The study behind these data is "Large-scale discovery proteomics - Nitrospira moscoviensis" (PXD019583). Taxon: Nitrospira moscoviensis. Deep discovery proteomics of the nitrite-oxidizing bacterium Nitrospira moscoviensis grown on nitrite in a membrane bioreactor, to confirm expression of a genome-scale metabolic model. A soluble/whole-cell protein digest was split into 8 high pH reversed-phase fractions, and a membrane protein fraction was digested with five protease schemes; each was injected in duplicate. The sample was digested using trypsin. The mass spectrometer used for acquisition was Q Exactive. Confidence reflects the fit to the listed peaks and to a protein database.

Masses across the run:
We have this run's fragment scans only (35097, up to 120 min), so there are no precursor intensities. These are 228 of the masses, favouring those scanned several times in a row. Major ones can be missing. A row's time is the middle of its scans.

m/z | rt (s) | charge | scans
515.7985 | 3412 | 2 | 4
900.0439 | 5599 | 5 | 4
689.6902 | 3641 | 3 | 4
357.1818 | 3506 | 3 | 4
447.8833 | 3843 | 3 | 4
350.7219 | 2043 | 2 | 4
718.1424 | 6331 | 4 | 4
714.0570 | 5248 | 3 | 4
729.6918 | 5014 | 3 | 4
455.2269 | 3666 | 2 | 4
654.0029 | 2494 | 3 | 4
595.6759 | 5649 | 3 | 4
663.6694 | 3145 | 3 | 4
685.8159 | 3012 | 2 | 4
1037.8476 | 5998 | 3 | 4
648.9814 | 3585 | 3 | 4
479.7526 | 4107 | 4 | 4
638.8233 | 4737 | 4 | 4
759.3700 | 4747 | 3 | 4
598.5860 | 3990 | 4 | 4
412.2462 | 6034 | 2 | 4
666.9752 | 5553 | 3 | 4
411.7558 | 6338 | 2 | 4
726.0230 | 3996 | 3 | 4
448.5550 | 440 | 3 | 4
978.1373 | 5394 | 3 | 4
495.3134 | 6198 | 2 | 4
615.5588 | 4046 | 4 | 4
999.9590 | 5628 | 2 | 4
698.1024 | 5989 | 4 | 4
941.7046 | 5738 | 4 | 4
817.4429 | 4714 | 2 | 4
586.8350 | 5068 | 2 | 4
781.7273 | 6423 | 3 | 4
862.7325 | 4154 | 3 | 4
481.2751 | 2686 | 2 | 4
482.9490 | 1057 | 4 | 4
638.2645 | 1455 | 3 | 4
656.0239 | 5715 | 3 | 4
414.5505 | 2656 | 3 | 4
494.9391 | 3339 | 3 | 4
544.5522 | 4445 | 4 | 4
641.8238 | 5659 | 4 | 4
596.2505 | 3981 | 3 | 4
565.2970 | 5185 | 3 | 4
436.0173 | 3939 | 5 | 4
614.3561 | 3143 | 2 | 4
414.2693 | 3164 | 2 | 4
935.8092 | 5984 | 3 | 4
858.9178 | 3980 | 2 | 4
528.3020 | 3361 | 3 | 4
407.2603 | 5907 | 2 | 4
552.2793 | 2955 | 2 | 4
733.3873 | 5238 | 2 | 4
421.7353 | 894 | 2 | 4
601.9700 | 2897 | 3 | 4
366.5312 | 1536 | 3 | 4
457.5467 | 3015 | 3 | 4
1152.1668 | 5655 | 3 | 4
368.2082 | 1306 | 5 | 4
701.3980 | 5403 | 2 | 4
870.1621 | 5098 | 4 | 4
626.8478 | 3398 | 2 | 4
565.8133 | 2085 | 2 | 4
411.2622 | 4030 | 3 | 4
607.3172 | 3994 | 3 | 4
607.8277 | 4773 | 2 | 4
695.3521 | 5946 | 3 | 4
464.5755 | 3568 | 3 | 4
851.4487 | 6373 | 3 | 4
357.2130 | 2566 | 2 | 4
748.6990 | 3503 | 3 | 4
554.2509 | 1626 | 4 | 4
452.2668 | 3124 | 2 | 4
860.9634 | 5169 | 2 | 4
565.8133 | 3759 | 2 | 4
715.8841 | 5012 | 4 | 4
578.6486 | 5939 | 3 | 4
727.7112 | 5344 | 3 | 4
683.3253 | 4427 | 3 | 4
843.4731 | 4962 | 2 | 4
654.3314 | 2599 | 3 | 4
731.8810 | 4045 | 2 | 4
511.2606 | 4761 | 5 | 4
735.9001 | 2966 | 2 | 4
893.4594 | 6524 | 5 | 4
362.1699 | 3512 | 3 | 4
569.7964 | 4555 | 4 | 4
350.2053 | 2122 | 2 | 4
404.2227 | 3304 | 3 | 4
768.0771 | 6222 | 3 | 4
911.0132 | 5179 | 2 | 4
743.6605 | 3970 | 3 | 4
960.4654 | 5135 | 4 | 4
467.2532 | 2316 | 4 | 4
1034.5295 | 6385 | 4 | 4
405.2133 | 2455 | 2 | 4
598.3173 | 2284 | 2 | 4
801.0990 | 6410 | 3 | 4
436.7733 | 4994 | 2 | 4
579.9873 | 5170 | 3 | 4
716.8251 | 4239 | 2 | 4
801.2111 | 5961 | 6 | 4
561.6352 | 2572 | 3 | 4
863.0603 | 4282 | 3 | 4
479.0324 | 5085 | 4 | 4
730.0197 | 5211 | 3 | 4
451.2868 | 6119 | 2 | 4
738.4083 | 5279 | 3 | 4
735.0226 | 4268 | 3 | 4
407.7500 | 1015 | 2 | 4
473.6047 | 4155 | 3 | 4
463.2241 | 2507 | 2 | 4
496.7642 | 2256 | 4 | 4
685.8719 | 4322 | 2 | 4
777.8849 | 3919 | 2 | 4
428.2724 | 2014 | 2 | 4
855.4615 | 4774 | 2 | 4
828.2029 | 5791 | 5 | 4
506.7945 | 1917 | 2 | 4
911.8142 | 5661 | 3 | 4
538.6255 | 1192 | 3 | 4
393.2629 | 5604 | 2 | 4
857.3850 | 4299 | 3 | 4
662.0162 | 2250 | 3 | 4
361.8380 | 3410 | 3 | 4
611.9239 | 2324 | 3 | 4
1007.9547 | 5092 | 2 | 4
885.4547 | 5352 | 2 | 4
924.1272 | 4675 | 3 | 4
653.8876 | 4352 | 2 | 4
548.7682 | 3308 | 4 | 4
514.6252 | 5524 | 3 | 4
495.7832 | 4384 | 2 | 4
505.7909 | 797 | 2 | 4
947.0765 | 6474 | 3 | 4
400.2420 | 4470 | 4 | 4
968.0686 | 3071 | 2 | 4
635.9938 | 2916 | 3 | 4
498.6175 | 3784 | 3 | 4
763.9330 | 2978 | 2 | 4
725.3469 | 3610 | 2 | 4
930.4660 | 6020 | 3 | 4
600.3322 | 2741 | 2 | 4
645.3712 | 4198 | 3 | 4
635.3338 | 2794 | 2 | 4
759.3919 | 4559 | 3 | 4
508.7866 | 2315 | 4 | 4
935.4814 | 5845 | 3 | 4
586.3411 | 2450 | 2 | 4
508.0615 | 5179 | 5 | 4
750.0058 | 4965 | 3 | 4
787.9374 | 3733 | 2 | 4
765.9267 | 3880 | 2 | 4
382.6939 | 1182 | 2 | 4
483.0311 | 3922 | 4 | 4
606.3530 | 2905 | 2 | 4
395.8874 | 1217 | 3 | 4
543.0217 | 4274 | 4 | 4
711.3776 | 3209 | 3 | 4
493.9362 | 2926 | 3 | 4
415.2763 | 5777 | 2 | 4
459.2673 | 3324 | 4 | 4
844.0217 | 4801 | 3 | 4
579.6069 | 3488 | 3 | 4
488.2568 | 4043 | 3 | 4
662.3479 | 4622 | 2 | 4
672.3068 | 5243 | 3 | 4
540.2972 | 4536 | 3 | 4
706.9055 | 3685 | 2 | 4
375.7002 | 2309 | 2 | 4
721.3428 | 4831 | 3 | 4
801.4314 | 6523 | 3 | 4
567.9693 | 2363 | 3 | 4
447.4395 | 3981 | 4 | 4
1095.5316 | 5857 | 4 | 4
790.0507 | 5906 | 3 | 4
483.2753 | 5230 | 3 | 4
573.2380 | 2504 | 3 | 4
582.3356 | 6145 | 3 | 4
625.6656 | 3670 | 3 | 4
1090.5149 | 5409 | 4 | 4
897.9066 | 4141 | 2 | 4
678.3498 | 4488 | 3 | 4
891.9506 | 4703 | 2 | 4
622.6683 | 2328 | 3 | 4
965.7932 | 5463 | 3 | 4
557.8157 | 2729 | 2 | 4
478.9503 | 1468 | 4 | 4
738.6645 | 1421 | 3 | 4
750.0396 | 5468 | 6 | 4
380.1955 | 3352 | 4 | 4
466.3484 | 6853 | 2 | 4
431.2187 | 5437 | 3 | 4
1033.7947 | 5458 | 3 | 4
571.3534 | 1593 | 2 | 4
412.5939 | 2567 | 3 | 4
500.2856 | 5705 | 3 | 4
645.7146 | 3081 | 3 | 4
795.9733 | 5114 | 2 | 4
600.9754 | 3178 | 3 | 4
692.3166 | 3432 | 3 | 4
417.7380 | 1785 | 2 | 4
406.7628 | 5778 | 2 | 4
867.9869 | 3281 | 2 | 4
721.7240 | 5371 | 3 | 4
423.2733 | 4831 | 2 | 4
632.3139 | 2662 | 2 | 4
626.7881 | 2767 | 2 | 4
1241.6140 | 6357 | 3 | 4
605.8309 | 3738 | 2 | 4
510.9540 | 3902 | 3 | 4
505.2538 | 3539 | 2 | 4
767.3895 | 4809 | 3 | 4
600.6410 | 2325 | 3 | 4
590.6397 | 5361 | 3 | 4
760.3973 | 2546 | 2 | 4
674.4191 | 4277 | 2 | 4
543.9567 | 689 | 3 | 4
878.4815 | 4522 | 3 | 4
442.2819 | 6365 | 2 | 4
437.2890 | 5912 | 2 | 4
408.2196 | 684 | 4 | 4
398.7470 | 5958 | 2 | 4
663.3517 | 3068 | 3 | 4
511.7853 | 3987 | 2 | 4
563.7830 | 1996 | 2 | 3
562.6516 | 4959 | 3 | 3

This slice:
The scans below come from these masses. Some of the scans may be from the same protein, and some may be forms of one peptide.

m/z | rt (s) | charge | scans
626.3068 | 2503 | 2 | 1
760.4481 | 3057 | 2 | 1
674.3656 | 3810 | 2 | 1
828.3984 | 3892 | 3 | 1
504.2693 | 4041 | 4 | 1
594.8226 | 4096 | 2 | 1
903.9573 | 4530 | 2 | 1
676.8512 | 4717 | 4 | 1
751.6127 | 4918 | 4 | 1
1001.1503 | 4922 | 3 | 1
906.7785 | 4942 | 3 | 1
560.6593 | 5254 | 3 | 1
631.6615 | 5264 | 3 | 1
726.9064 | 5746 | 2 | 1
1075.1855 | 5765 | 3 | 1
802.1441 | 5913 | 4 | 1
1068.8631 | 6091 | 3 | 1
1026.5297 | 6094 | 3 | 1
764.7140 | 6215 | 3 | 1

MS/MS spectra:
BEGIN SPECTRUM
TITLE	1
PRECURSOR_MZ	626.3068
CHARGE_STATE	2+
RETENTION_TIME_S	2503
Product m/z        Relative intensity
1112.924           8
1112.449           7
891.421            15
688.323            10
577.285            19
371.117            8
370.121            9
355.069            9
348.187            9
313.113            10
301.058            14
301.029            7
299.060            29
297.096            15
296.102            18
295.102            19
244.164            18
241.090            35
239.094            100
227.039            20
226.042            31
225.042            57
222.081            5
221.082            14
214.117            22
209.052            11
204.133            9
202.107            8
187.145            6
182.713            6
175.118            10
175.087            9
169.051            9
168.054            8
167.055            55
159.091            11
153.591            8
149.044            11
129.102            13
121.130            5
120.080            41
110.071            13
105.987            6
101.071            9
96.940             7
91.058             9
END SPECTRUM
Peak identities: 204.133 (y2 +GK) | 348.187 (y4 +GS) | 577.285 (y6 +TQ) | 891.421 (y8 +WQ) | 214.117 (b3 +GGV) | 129.102 (y1-H2O) | 688.323 (y7-NH3) | 101.071 (immonium Q) | 120.080 (immonium F) | 159.091 (immonium W)
Ranked matches:
- GGVFWQTQGSGK [0.90]
Protein: Type I restriction enzyme endonuclease subunit (NITMOv2_1464, A0A0K2GA96)

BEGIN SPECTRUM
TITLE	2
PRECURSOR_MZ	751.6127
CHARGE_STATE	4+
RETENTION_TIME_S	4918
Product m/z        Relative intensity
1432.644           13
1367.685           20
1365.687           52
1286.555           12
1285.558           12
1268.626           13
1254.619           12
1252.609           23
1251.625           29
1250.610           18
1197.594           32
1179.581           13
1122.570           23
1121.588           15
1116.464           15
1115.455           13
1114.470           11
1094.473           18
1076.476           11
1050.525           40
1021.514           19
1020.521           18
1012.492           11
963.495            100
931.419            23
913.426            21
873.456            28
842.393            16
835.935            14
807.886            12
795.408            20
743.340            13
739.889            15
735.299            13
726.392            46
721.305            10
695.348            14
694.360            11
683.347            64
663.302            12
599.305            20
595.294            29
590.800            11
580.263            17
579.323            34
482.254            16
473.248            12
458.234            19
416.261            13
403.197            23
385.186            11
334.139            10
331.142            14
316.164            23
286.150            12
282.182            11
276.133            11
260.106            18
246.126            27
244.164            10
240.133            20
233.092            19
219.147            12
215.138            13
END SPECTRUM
Peak identities: 458.234 (y4) | 595.294 (y5 +H) | 694.360 (y6 +V) | 795.408 (y7 +T) | 963.495 (y9 +PA) | 482.254 (y9(2+)) | 1050.525 (y10 +S) | 1197.594 (y11 +F) | 599.305 (y11(2+)) | 1268.626 (y12 +A) | 1365.687 (y13 +P) | 683.347 (y13(2+)) | 739.889 (y14(2+) +L) | 931.419 (b10) | 1094.473 (b11 +Y) | 473.248 (y9-H2O(2+)) | 1179.581 (y11-H2O) | 1250.610 (y12-H2O) | 233.092 (b2-H2O) | 334.139 (b3-H2O) | 1076.476 (b11-H2O) | 260.106 (VC[Carbamidomethyl] internal) | 282.182 (LPA internal) | 316.164 (PAF internal) | 331.142 (AVC[Carbamidomethyl] internal) | 403.197 (PAFS internal)
Ranked matches:
- YSTPGPAGAEYVAVC[Carbamidomethyl]LPAFSPATVHRDPA at M+2 [0.90]
Protein: Cupin (NITMOv2_4099, A0A0K2GHS6)

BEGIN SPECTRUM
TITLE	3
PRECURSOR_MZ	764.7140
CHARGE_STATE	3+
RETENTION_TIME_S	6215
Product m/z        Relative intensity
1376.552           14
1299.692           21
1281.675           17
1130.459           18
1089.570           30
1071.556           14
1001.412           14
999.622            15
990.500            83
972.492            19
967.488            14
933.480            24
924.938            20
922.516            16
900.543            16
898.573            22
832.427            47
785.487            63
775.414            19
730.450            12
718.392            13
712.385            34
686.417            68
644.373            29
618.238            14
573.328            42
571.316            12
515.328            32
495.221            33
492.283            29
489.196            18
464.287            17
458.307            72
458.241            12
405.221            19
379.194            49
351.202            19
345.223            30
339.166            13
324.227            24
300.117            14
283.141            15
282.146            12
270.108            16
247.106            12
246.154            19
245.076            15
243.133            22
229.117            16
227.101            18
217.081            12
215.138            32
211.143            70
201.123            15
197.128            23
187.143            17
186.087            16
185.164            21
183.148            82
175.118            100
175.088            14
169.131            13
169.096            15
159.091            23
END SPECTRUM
Peak identities: 175.118 (y1 +R) | 458.307 (y4 +GLL) | 573.328 (y5 +N[Deamidated]) | 686.417 (y6 +L) | 785.487 (y7 +V) | 898.573 (y8 +I) | 999.622 (y9 +T) | 227.101 (b2 +EP) | 1001.412 (b9) | 1130.459 (b10 +E) | 495.221 (b5-H2O) | 1376.552 (b12-H2O) | 283.141 (PGQ internal) | 489.196 (PEFD internal) | 618.238 (PEFDE internal)
Ranked matches:
- EPGQTPEFDEYTIVLN[Deamidated]GLLR [0.99]
Protein: Cupin (NITMOv2_4099, A0A0K2GHS6)

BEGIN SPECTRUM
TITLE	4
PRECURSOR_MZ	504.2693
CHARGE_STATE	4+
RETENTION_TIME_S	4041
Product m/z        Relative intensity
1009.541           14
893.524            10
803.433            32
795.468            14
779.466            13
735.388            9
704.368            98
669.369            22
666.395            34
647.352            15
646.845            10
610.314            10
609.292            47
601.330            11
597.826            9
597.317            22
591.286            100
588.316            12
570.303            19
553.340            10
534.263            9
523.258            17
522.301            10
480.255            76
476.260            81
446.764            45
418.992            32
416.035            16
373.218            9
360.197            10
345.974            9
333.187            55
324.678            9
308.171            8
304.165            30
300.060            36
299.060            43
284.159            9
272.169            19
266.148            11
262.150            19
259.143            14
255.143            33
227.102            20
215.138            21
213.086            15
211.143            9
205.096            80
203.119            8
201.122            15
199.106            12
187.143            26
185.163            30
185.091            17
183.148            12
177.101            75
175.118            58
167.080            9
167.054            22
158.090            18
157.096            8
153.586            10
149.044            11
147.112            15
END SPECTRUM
Peak identities: 175.118 (y1 +R) | 262.150 (y2 +S) | 333.187 (y3 +A) | 480.255 (y4 +F) | 609.292 (y5 +E) | 215.138 (b2 +TL) | 570.303 (b5 +FHA) | 669.369 (b6 +V) | 1009.541 (b9 +KPD) | 597.317 (b11(2+) +PS) | 646.845 (b12(2+) +V) | 158.090 (y1-NH3) | 591.286 (y5-H2O) | 704.368 (y6-H2O) | 803.433 (y7-H2O) | 588.316 (b11-H2O(2+)) | 187.143 (a2) | 157.096 (PS-CO internal) | 167.080 (PS-H2O internal) | 185.091 (PS internal) | 213.086 (PD internal) | 266.148 (PSV-H2O internal) | 284.159 (PSV internal) | 308.171 (HAV internal) | 647.352 (b12(2+)+i)
Ranked matches:
- TLFHAVKPDPSVLEFASR [0.90]
Protein: Type I restriction enzyme endonuclease subunit (NITMOv2_1464, A0A0K2GA96)

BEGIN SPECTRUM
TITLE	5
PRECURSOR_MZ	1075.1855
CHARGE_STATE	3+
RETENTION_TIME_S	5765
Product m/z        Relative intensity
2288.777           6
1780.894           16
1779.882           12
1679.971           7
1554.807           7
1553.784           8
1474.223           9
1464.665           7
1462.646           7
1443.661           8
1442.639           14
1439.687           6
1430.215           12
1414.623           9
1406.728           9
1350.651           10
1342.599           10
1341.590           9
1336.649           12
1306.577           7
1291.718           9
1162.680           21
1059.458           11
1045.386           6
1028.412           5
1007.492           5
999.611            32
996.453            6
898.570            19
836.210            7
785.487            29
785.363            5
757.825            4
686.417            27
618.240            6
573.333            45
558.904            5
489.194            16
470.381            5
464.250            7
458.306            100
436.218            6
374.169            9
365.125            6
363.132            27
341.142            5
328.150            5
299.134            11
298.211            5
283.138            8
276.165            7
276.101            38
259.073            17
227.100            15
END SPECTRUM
Peak identities: 458.306 (y4) | 573.333 (y5 +N[Deamidated]) | 686.417 (y6 +L) | 785.487 (y7 +V) | 898.570 (y8 +I) | 999.611 (y9 +T) | 1162.680 (y10 +Y) | 1291.718 (y11 +E) | 1406.728 (y12 +D) | 1779.882 (y15 +PEF) | 1430.215 (y25(2+)) | 276.101 (b2 +M[Oxidation]Q) | 363.132 (b3 +S) | 1059.458 (b9) | 1341.590 (b12 +PGQ) | 1442.639 (b13 +T) | 259.073 (b2-NH3) | 299.134 (b3-CH4SO) | 227.100 (EP internal) | 283.138 (PGQ internal) | 328.150 (TPE internal) | 374.169 (PEF internal) | 489.194 (PEFD internal) | 618.240 (PEFDE internal) | 1342.599 (b12+i) | 1780.894 (y15+i)
Ranked matches:
- M[Oxidation]QSPAGWREPGQTPEFDEYTIVLN[Deamidated]GLLR at M+2 [0.85]
Protein: Cupin (NITMOv2_4099, A0A0K2GHS6)

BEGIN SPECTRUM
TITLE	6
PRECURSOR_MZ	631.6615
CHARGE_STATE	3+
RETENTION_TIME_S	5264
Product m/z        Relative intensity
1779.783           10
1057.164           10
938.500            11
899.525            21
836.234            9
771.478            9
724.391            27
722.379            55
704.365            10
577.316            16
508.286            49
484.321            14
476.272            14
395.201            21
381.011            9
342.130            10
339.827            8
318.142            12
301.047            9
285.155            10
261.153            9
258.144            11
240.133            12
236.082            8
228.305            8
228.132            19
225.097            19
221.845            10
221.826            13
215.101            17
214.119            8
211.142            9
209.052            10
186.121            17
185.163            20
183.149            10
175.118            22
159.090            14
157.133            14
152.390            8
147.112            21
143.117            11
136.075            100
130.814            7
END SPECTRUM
Peak identities: 147.112 (y1 +K) | 476.272 (y4 +SLE) | 577.316 (y5 +T) | 724.391 (y6 +F) | 225.097 (b2 +HS) | 395.201 (b4 +GL) | 508.286 (b5 +I) | 722.379 (b7 +VD) | 258.144 (y2-H2O) | 704.365 (b7-H2O) | 186.121 (NV-CO internal) | 214.119 (NV internal) | 215.101 (VD internal) | 285.155 (ANV internal) | 136.075 (immonium Y)
Ranked matches:
- HSGLIVDYANVFTSLEK [0.99]
Protein: Type I restriction enzyme endonuclease subunit (NITMOv2_1464, A0A0K2GA96)

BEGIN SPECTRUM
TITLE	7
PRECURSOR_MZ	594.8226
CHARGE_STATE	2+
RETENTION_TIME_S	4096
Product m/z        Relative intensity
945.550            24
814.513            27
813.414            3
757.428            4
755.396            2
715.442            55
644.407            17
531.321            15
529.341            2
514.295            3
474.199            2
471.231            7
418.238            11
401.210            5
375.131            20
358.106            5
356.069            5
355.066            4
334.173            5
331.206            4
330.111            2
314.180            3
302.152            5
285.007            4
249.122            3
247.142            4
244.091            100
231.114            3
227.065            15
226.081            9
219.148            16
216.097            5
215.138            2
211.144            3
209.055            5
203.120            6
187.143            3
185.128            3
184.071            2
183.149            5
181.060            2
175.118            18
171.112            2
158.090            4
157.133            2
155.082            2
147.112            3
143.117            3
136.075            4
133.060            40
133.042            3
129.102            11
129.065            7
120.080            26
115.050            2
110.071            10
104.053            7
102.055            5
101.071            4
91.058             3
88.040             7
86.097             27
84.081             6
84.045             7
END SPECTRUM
Peak identities: 175.118 (y1 +R) | 331.206 (y3 +GV) | 418.238 (y4 +S) | 531.321 (y5 +L) | 644.407 (y6 +I) | 715.442 (y7 +A) | 814.513 (y8 +V) | 945.550 (y9 +M) | 244.091 (b2 +DQ) | 375.131 (b3 +M) | 474.199 (b4 +V) | 158.090 (y1-NH3) | 314.180 (y3-NH3) | 401.210 (y4-NH3) | 514.295 (y5-NH3) | 226.081 (b2-H2O) | 227.065 (b2-NH3) | 358.106 (b3-NH3) | 88.040 (a1) | 216.097 (a2) | 143.117 (VA-CO internal) | 157.133 (AI-CO internal) | 171.112 (VA internal) | 185.128 (AI internal) | 203.120 (MV-CO internal) | 231.114 (MV internal) | 302.152 (MVA internal) | 84.045 (immonium Q-NH3) | 86.097 (immonium L/I) | 101.071 (immonium Q) | 104.053 (immonium M)
Ranked matches:
- DQMVAILSGVR [0.99]
Protein: Lipoprotein (NITMOv2_2118, A0A0K2GC55)

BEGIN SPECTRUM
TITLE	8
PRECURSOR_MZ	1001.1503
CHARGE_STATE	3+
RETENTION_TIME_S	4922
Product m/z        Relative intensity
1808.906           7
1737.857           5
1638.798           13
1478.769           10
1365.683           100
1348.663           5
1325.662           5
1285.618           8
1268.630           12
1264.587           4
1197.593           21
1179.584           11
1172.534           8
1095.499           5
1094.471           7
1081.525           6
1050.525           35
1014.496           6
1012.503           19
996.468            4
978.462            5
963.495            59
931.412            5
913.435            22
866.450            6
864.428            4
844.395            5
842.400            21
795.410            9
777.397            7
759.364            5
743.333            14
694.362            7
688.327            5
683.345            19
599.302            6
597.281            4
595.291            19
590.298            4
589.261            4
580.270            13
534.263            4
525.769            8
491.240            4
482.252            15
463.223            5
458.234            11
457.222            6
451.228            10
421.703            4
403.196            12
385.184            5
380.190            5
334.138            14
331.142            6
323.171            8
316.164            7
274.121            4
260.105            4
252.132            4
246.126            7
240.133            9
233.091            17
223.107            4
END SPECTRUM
Peak identities: 458.234 (y4) | 595.291 (y5 +H) | 694.362 (y6 +V) | 795.410 (y7 +T) | 866.450 (y8 +A) | 963.495 (y9 +P) | 482.252 (y9(2+)) | 1050.525 (y10 +S) | 525.769 (y10(2+)) | 1197.593 (y11 +F) | 599.302 (y11(2+)) | 1268.630 (y12 +A) | 1365.683 (y13 +P) | 683.345 (y13(2+)) | 1478.769 (y14 +L) | 1638.798 (y15 +C[Carbamidomethyl]) | 1737.857 (y16 +V) | 1808.906 (y17 +A) | 1325.662 (y26(2+)) | 931.412 (b10) | 1094.471 (b11 +Y) | 1264.587 (b13 +VA) | 777.397 (y7-H2O) | 1179.584 (y11-H2O) | 590.298 (y11-H2O(2+)) | 1348.663 (y13-NH3) | 233.091 (b2-H2O) | 334.138 (b3-H2O) | 223.107 (a2) | 246.126 (C[Carbamidomethyl]L-CO internal) | 252.132 (PGP internal) | 260.105 (VC[Carbamidomethyl] internal) | 274.121 (C[Carbamidomethyl]L internal) | 316.164 (PAF internal) | 323.171 (PGPA internal) | 331.142 (AVC[Carbamidomethyl] internal) | 380.190 (PGPAG internal) | 403.196 (PAFS internal) | 451.228 (PGPAGA internal) | 589.261 (PAGAEY internal)
Ranked matches:
- YSTPGPAGAEYVAVC[Carbamidomethyl]LPAFSPATVHRDPA [0.99]
Protein: Cupin (NITMOv2_4099, A0A0K2GHS6)

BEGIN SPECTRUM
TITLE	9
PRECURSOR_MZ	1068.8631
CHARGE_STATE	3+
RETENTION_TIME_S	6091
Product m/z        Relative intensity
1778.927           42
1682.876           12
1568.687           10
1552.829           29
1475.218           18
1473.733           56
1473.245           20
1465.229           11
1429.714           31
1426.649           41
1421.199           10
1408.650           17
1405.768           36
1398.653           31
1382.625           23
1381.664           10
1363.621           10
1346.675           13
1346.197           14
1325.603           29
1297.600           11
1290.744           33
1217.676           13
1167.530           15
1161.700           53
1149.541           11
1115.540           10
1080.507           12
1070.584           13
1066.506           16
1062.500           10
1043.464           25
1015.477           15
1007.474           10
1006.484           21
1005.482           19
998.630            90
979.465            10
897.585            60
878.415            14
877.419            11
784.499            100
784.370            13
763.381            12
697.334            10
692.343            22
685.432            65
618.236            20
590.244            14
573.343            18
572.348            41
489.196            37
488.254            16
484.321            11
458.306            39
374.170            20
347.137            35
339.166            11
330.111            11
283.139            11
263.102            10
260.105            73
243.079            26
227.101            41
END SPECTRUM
Peak identities: 458.306 (y4) | 572.348 (y5 +N) | 685.432 (y6 +L) | 784.499 (y7 +V) | 897.585 (y8 +I) | 998.630 (y9 +T) | 1161.700 (y10 +Y) | 1290.744 (y11 +E) | 1405.768 (y12 +D) | 1552.829 (y13 +F) | 1778.927 (y15 +PE) | 1429.714 (y25(2+)) | 1473.245 (y26(2+) +S) | 260.105 (b2 +MQ) | 347.137 (b3 +S) | 1043.464 (b9) | 1325.603 (b12 +PGQ) | 1426.649 (b13 +T) | 1421.199 (y25-NH3(2+)) | 243.079 (b2-NH3) | 330.111 (b3-NH3) | 1408.650 (b13-H2O) | 1015.477 (a9) | 1297.600 (a12) | 1398.653 (a13) | 227.101 (EP internal) | 263.102 (FD internal) | 283.139 (PGQ internal) | 374.170 (PEF internal) | 489.196 (PEFD internal) | 618.236 (PEFDE internal)
Ranked matches:
- MQSPAGWREPGQTPEFDEYTIVLNGLLR [0.99]
Protein: Cupin (NITMOv2_4099, A0A0K2GHS6)

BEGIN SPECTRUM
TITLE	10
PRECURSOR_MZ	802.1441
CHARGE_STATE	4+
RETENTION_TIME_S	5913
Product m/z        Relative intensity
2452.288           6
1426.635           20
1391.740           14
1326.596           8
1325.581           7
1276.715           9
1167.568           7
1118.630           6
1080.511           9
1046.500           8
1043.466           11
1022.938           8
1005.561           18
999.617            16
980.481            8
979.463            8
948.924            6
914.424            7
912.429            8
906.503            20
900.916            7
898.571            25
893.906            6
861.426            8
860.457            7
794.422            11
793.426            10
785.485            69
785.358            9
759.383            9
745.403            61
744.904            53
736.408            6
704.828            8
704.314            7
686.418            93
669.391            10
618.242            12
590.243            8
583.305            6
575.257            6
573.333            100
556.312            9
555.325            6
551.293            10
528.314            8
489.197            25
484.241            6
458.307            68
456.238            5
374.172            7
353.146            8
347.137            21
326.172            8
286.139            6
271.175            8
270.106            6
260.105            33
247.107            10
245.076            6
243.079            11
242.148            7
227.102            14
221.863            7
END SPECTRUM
Compared with scan 9, the neutral mass is about 0.98 Da heavier. Recurring here: scan 9's b2, b3, b9, b13 and y4. Shifted by that mass: that scan's y5 to 573.333, y6 to 686.418, y7 to 785.485, y8 to 898.571, y9 to 999.617.
Peak identities: 458.307 (y4) | 573.333 (y5 +N[Deamidated]) | 686.418 (y6 +L) | 785.485 (y7 +V) | 898.571 (y8 +I) | 999.617 (y9 +T) | 260.105 (b2 +MQ) | 347.137 (b3 +S) | 914.424 (b8) | 1043.466 (b9 +E) | 1426.635 (b13) | 271.175 (y2-NH3) | 556.312 (y5-NH3) | 669.391 (y6-NH3) | 243.079 (b2-NH3) | 704.828 (b13-H2O(2+)) | 948.924 (b17-H2O(2+)) | 227.102 (EP internal) | 245.076 (DE internal) | 286.139 (LN[Deamidated]G internal) | 374.172 (PEF internal) | 489.197 (PEFD internal) | 618.242 (PEFDE internal)
Ranked matches:
- MQSPAGWREPGQTPEFDEYTIVLN[Deamidated]GLLR [0.90]
Protein: Cupin (NITMOv2_4099, A0A0K2GHS6)

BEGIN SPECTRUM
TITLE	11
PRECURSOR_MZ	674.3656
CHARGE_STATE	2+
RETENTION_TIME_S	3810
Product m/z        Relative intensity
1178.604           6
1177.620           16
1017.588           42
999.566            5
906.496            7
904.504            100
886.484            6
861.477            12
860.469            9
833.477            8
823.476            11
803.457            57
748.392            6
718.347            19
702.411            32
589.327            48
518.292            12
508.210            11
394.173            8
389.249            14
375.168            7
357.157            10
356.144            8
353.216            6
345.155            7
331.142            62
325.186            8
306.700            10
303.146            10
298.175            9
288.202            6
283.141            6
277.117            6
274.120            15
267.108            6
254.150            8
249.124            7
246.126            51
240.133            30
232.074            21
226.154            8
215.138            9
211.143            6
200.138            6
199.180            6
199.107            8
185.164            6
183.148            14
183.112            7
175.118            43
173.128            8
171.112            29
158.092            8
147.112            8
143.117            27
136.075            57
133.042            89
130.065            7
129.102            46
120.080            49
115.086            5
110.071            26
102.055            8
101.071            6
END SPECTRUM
Peak identities: 175.118 (y1 +R) | 288.202 (y2 +I) | 389.249 (y3 +T) | 518.292 (y4 +E) | 589.327 (y5 +A) | 702.411 (y6 +I) | 803.457 (y7 +T) | 904.504 (y8 +T) | 1017.588 (y9 +L) | 1177.620 (y10 +C[Carbamidomethyl]) | 171.112 (b2 +VA) | 331.142 (b3 +C[Carbamidomethyl]) | 158.092 (y1-NH3) | 143.117 (a2) | 303.146 (a3) | 215.138 (LT internal) | 232.074 (AC[Carbamidomethyl] internal) | 246.126 (C[Carbamidomethyl]L-CO internal) | 274.120 (C[Carbamidomethyl]L internal) | 345.155 (AC[Carbamidomethyl]L internal) | 357.157 (C[Carbamidomethyl]LT-H2O internal) | 375.168 (C[Carbamidomethyl]LT internal) | 102.055 (immonium E) | 133.042 (immonium C(cam))
Ranked matches:
- VAC[Carbamidomethyl]LTTIAETIR [0.99]
Protein: Type I restriction enzyme endonuclease subunit (NITMOv2_1464, A0A0K2GA96)

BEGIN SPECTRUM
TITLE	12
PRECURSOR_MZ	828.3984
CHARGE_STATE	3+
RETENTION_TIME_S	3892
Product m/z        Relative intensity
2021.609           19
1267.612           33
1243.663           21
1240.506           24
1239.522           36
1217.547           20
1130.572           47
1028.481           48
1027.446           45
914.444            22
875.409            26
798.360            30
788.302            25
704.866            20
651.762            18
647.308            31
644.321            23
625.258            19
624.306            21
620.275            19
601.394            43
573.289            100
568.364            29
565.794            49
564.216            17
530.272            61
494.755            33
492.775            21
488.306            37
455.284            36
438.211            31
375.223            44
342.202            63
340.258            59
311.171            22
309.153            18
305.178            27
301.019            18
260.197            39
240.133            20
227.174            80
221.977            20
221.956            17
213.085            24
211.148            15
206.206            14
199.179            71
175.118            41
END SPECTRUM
Peak identities: 305.178 (y3 +SAK) | 1027.446 (y10) | 1239.522 (y12 +PD) | 620.275 (y12(2+)) | 227.174 (b2 +LI) | 342.202 (b3 +D) | 875.409 (b7) | 438.211 (b7(2+)) | 494.755 (b8(2+) +L) | 530.272 (b9(2+) +A) | 1130.572 (b10 +A) | 565.794 (b10(2+)) | 1243.663 (b11 +L) | 199.179 (a2)
Ranked matches:
- LIDC[Carbamidomethyl]HVHLAALPDGGN[Deamidated]GC[Carbamidomethyl]YISAK at M+1 [0.90]
Protein: Putative Amidohydrolase (NITMOv2_1071, A0A0K2GA91)

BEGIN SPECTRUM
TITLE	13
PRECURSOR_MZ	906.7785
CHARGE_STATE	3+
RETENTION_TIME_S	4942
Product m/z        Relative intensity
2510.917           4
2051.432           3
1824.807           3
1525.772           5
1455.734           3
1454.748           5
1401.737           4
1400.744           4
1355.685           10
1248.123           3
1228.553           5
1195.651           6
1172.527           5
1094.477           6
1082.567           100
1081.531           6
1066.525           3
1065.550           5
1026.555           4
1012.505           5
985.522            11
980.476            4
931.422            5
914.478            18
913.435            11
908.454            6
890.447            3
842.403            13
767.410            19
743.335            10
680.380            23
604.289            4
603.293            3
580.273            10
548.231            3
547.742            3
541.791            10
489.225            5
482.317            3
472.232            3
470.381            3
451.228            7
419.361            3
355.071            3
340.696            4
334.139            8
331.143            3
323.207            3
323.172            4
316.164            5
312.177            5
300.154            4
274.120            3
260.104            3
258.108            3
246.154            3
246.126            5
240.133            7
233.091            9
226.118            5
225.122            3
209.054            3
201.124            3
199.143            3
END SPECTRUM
Relative to scan 8, the neutral mass is about 283.12 Da lighter. Shared peaks include scan 8's b10 and b11. Moved by the same mass, divided by the ion's charge: that scan's y5 to 312.177 (y2 here), y9 to 680.380 (y6 here), y9(2+) to 340.696 (y6(2+) here), y10 to 767.410 (y7 here), y11 to 914.478 (y8 here).
Peak identities: 312.177 (y2 +HR) | 680.380 (y6) | 340.696 (y6(2+)) | 767.410 (y7 +S) | 914.478 (y8 +F) | 985.522 (y9 +A) | 1082.567 (y10 +P) | 541.791 (y10(2+)) | 1195.651 (y11 +L) | 1355.685 (y12 +C[Carbamidomethyl]) | 1454.748 (y13 +V) | 1525.772 (y14 +A) | 931.422 (b10) | 1094.477 (b11 +Y) | 1065.550 (y10-NH3) | 233.091 (b2-H2O) | 334.139 (b3-H2O) | 201.124 (TV internal) | 226.118 (GPA internal) | 246.126 (C[Carbamidomethyl]L-CO internal) | 258.108 (GAE internal) | 260.104 (VC[Carbamidomethyl] internal) | 274.120 (C[Carbamidomethyl]L internal) | 316.164 (PAF internal) | 323.172 (PGPA internal) | 331.143 (AVC[Carbamidomethyl] internal) | 451.228 (PGPAGA internal)
Ranked matches:
- YSTPGPAGAEYVAVC[Carbamidomethyl]LPAFSPATVHR [0.90]
Protein: Cupin (NITMOv2_4099, A0A0K2GHS6)

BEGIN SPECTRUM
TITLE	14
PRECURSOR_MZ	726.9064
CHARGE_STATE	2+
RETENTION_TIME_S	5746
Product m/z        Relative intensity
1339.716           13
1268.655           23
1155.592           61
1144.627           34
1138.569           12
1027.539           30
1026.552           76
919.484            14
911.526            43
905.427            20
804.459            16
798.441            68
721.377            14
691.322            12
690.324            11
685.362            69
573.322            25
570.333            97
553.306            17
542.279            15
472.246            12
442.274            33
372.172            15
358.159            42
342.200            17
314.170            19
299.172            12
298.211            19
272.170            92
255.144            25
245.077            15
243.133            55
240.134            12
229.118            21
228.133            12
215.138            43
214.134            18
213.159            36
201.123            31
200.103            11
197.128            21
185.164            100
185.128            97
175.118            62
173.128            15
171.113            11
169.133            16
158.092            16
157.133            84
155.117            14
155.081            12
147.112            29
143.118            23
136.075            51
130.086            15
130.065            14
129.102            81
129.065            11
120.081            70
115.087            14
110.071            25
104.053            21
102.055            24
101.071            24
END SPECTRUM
Peak identities: 175.118 (y1 +R) | 272.170 (y2 +P) | 442.274 (y4 +GL) | 570.333 (y5 +Q) | 685.362 (y6 +D) | 798.441 (y7 +L) | 911.526 (y8 +L) | 1026.552 (y9 +D) | 1155.592 (y10 +E) | 1339.716 (y12 +AI) | 185.128 (b2 +LA) | 298.211 (b3 +I) | 542.279 (b5 +ED) | 158.092 (y1-NH3) | 255.144 (y2-NH3) | 553.306 (y5-NH3) | 1138.569 (y10-NH3) | 157.133 (a2) | 143.118 (GL-CO internal) | 171.113 (GL internal) | 201.123 (DL-CO internal) | 215.138 (IE-CO internal) | 229.118 (DL internal) | 243.133 (IE internal) | 245.077 (ED internal) | 299.172 (QGL internal) | 314.170 (AIE internal) | 342.200 (DLL internal) | 358.159 (IED internal) | 101.071 (immonium Q) | 102.055 (immonium E)
Ranked matches:
- LAIEDLLDQGLPR [0.99]
Protein: Type I restriction enzyme endonuclease subunit (NITMOv2_1464, A0A0K2GA96)

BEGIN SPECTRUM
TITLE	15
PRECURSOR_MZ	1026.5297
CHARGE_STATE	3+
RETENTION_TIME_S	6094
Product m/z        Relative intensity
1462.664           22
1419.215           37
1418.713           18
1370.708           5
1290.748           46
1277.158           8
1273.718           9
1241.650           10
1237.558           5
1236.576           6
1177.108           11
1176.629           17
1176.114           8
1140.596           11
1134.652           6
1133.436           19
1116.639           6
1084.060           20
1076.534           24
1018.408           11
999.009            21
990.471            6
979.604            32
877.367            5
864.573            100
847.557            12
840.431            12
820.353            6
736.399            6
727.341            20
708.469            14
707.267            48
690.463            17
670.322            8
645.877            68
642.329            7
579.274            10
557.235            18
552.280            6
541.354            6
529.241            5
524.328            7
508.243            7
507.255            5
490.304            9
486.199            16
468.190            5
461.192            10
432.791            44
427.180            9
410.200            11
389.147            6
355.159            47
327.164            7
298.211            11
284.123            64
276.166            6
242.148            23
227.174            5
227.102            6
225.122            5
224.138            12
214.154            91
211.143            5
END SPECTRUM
Peak identities: 541.354 (y4) | 864.573 (y7 +PLL) | 432.791 (y7(2+)) | 979.604 (y8 +D) | 490.304 (y8(2+)) | 1290.748 (y11 +PVD) | 645.877 (y11(2+)) | 999.009 (y17(2+)) | 1084.060 (y19(2+) +GI) | 1140.596 (y20(2+) +L) | 1176.114 (y21(2+) +A) | 1241.650 (y22(2+) +M) | 1277.158 (y23(2+) +A) | 1418.713 (y26(2+) +PAD) | 242.148 (b2 +QI) | 727.341 (b7) | 524.328 (y4-NH3) | 1273.718 (y11-NH3) | 224.138 (b2-H2O) | 225.122 (b2-NH3) | 507.255 (b5-H2O) | 508.243 (b5-NH3) | 579.274 (b6-NH3) | 214.154 (a2) | 211.143 (IP internal) | 227.174 (LL internal) | 284.123 (PAD internal) | 355.159 (PADA internal) | 389.147 (ADAM internal) | 427.180 (DPVD internal) | 486.199 (PADAM internal) | 557.235 (PADAMA internal) | 690.463 (PLLPLR internal) | 707.267 (PAYEMD internal) | 1419.215 (y26(2+)+i)
Ranked matches:
- QIPADAMALGIPAYEMDPVDDPLLPLRR [0.90]
Protein: Lipoprotein (NITMOv2_2118, A0A0K2GC55)

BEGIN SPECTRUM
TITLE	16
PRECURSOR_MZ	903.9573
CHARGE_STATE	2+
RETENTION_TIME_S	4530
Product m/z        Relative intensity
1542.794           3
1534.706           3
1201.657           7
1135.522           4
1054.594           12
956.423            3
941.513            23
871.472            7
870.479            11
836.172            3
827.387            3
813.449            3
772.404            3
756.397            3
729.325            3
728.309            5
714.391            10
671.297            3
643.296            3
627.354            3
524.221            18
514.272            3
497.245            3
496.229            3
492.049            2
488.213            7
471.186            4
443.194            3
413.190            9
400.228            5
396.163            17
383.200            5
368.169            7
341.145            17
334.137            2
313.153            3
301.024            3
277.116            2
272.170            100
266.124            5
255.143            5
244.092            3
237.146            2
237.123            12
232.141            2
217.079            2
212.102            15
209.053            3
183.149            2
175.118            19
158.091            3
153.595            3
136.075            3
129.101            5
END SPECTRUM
Peak identities: 175.118 (y1 +R) | 400.228 (y3 +PQ) | 514.272 (y4 +N) | 627.354 (y5 +I) | 714.391 (y6 +S) | 813.449 (y7 +V) | 870.479 (y8 +G) | 941.513 (y9 +A) | 1054.594 (y10 +L) | 1201.657 (y11 +F) | 158.091 (y1-NH3) | 383.200 (y3-NH3) | 497.245 (y4-NH3) | 237.123 (a2) | 341.145 (PNE internal) | 488.213 (PNEF internal) | 136.075 (immonium Y)
Ranked matches:
- TYPNEFLAGVSINPQR at M+1 [0.80]
- TYPN[Deamidated]EFLAGVSINPQR [0.20]
The extra dalton could be deamidation or an isotope peak.
Protein: Putative Amidohydrolase (NITMOv2_1071, A0A0K2GA91)

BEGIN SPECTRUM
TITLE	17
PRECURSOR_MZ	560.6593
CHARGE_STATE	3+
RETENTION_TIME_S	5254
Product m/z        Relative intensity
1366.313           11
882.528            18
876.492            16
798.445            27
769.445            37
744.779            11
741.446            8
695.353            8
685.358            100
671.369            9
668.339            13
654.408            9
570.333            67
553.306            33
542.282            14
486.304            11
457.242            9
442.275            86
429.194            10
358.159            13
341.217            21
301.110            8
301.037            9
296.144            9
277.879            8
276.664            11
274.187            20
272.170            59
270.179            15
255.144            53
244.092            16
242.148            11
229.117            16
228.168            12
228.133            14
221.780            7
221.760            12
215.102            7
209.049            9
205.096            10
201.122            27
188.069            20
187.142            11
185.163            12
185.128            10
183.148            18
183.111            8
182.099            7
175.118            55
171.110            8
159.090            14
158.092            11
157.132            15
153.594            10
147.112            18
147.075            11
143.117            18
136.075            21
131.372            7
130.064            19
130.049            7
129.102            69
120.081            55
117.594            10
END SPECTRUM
Against scan 14, the neutral mass is about 227.16 Da heavier. Recurring here: scan 14's y1, y2, y4, y5, y6 and y7. Shifted by that mass: scan 14's b5 to 769.445 (b7 here).
Peak identities: 175.118 (y1 +R) | 272.170 (y2 +P) | 442.275 (y4 +GL) | 570.333 (y5 +Q) | 685.358 (y6 +D) | 798.445 (y7 +L) | 228.168 (b2 +VK) | 654.408 (b6) | 769.445 (b7 +D) | 882.528 (b8 +L) | 158.092 (y1-NH3) | 255.144 (y2-NH3) | 553.306 (y5-NH3) | 668.339 (y6-NH3) | 741.446 (a7) | 143.117 (GL-CO internal) | 157.132 (LA-CO internal) | 171.110 (GL internal) | 185.128 (LA internal) | 201.122 (DL-CO internal) | 229.117 (DL internal) | 244.092 (DQ internal) | 358.159 (IED internal) | 429.194 (AIED internal)
Ranked matches:
- VKLAIEDLLDQGLPR [0.98]
Protein: Type I restriction enzyme endonuclease subunit (NITMOv2_1464, A0A0K2GA96)

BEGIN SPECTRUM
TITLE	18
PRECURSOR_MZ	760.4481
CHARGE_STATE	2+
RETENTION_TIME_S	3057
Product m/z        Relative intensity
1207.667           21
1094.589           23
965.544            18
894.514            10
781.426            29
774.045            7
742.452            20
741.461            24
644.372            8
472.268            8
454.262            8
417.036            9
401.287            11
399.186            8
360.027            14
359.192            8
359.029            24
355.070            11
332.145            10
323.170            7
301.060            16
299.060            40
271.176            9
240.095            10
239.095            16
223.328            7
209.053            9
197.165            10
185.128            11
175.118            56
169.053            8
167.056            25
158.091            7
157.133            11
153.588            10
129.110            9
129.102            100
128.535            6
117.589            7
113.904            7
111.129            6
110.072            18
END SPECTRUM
Peak identities: 175.118 (y1 +R) | 401.287 (y3 +LL) | 644.372 (y5 +QD) | 781.426 (y6 +H) | 894.514 (y7 +I) | 965.544 (y8 +A) | 1094.589 (y9 +E) | 1207.667 (y10 +L) | 185.128 (b2 +AL) | 158.091 (y1-NH3) | 271.176 (y2-NH3) | 157.133 (a2) | 110.072 (immonium H)
Ranked matches:
- ALKLEAIHQDLLR [0.99]
Protein: RCK C-terminal domain-containing protein (NITMOv2_2059, A0A0K2GBZ5)

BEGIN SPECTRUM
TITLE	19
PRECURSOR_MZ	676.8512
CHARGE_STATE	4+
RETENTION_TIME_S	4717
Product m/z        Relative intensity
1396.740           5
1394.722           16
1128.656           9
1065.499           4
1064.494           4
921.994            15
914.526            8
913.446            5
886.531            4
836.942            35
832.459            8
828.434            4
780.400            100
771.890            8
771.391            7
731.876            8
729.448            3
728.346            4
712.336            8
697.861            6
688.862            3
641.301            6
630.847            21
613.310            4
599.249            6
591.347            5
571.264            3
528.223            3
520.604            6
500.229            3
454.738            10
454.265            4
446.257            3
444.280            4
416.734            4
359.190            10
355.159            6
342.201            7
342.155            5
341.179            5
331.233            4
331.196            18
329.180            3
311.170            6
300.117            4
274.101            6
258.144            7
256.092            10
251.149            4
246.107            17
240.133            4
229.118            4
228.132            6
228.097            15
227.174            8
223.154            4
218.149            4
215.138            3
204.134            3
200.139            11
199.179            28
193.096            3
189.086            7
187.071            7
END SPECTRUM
Peak identities: 218.149 (y2 +AK) | 331.233 (y3 +L) | 446.257 (y4 +D) | 729.448 (y7 +AVI) | 1394.722 (y14) | 697.861 (y14(2+)) | 227.174 (b2 +IL) | 342.201 (b3 +D) | 913.446 (b10) | 200.139 (y2-H2O) | 688.862 (y14-H2O(2+)) | 199.179 (a2)
Ranked matches:
- ILDASVAADGFHIPEGTSGHAVIDLAK [0.90]
Protein: Type I restriction enzyme endonuclease subunit (NITMOv2_1464, A0A0K2GA96)

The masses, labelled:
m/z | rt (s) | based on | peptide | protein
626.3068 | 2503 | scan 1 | GGVFWQTQGSGK | Type I restriction enzyme endonuclease subunit (A0A0K2GA96)
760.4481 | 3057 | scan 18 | ALKLEAIHQDLLR | RCK C-terminal domain-containing protein (A0A0K2GBZ5)
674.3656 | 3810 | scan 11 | VAC[Carbamidomethyl]LTTIAETIR | Type I restriction enzyme endonuclease subunit (A0A0K2GA96)
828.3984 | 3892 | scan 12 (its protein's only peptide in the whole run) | LIDC[Carbamidomethyl]HVHLAALPDGGN[Deamidated]GC[Carbamidomethyl]YISAK at M+1 | Putative Amidohydrolase (A0A0K2GA91) (rests on one peptide)
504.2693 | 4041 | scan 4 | TLFHAVKPDPSVLEFASR | Type I restriction enzyme endonuclease subunit (A0A0K2GA96)
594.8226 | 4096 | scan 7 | DQMVAILSGVR | Lipoprotein (A0A0K2GC55)
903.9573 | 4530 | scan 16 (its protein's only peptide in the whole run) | TYPNEFLAGVSINPQR at M+1 (uncertain) | Putative Amidohydrolase (A0A0K2GA91) (rests on one peptide)
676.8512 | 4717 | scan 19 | ILDASVAADGFHIPEGTSGHAVIDLAK | Type I restriction enzyme endonuclease subunit (A0A0K2GA96)
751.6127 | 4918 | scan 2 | YSTPGPAGAEYVAVC[Carbamidomethyl]LPAFSPATVHRDPA at M+2 | Cupin (A0A0K2GHS6)
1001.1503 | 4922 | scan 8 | YSTPGPAGAEYVAVC[Carbamidomethyl]LPAFSPATVHRDPA | Cupin (A0A0K2GHS6)
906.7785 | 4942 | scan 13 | YSTPGPAGAEYVAVC[Carbamidomethyl]LPAFSPATVHR | Cupin (A0A0K2GHS6)
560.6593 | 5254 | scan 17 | VKLAIEDLLDQGLPR | Type I restriction enzyme endonuclease subunit (A0A0K2GA96)
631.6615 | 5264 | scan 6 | HSGLIVDYANVFTSLEK | Type I restriction enzyme endonuclease subunit (A0A0K2GA96)
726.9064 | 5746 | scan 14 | LAIEDLLDQGLPR | Type I restriction enzyme endonuclease subunit (A0A0K2GA96)
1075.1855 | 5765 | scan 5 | M[Oxidation]QSPAGWREPGQTPEFDEYTIVLN[Deamidated]GLLR at M+2 | Cupin (A0A0K2GHS6)
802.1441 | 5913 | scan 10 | MQSPAGWREPGQTPEFDEYTIVLN[Deamidated]GLLR | Cupin (A0A0K2GHS6)
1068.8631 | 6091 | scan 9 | MQSPAGWREPGQTPEFDEYTIVLNGLLR | Cupin (A0A0K2GHS6)
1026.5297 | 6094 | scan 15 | QIPADAMALGIPAYEMDPVDDPLLPLRR | Lipoprotein (A0A0K2GC55)
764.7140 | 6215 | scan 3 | EPGQTPEFDEYTIVLN[Deamidated]GLLR | Cupin (A0A0K2GHS6)

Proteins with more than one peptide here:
- Scans 1, 4, 6, 11, 14, 17 and 19: 7 peptides of Type I restriction enzyme endonuclease subunit (NITMOv2_1464, A0A0K2GA96). These scans cover residues 293-304, 690-706, 792-821, 841-867 and 1010-1024 of its 1060 residues.
- Scans 2, 3, 5, 8, 9, 10 and 13: 4 peptides of Cupin (NITMOv2_4099, A0A0K2GHS6). These scans cover residues 40-67 and 93-121 of its 121 residues.
- Scans 7 and 15: 2 peptides of Lipoprotein (NITMOv2_2118, A0A0K2GC55). These scans cover residues 62-72 and 155-182 of its 228 residues.
- Scans 12 and 16: 2 peptides of Putative Amidohydrolase (NITMOv2_1071, A0A0K2GA91). These scans cover residues 8-30 and 110-125 of its 323 residues.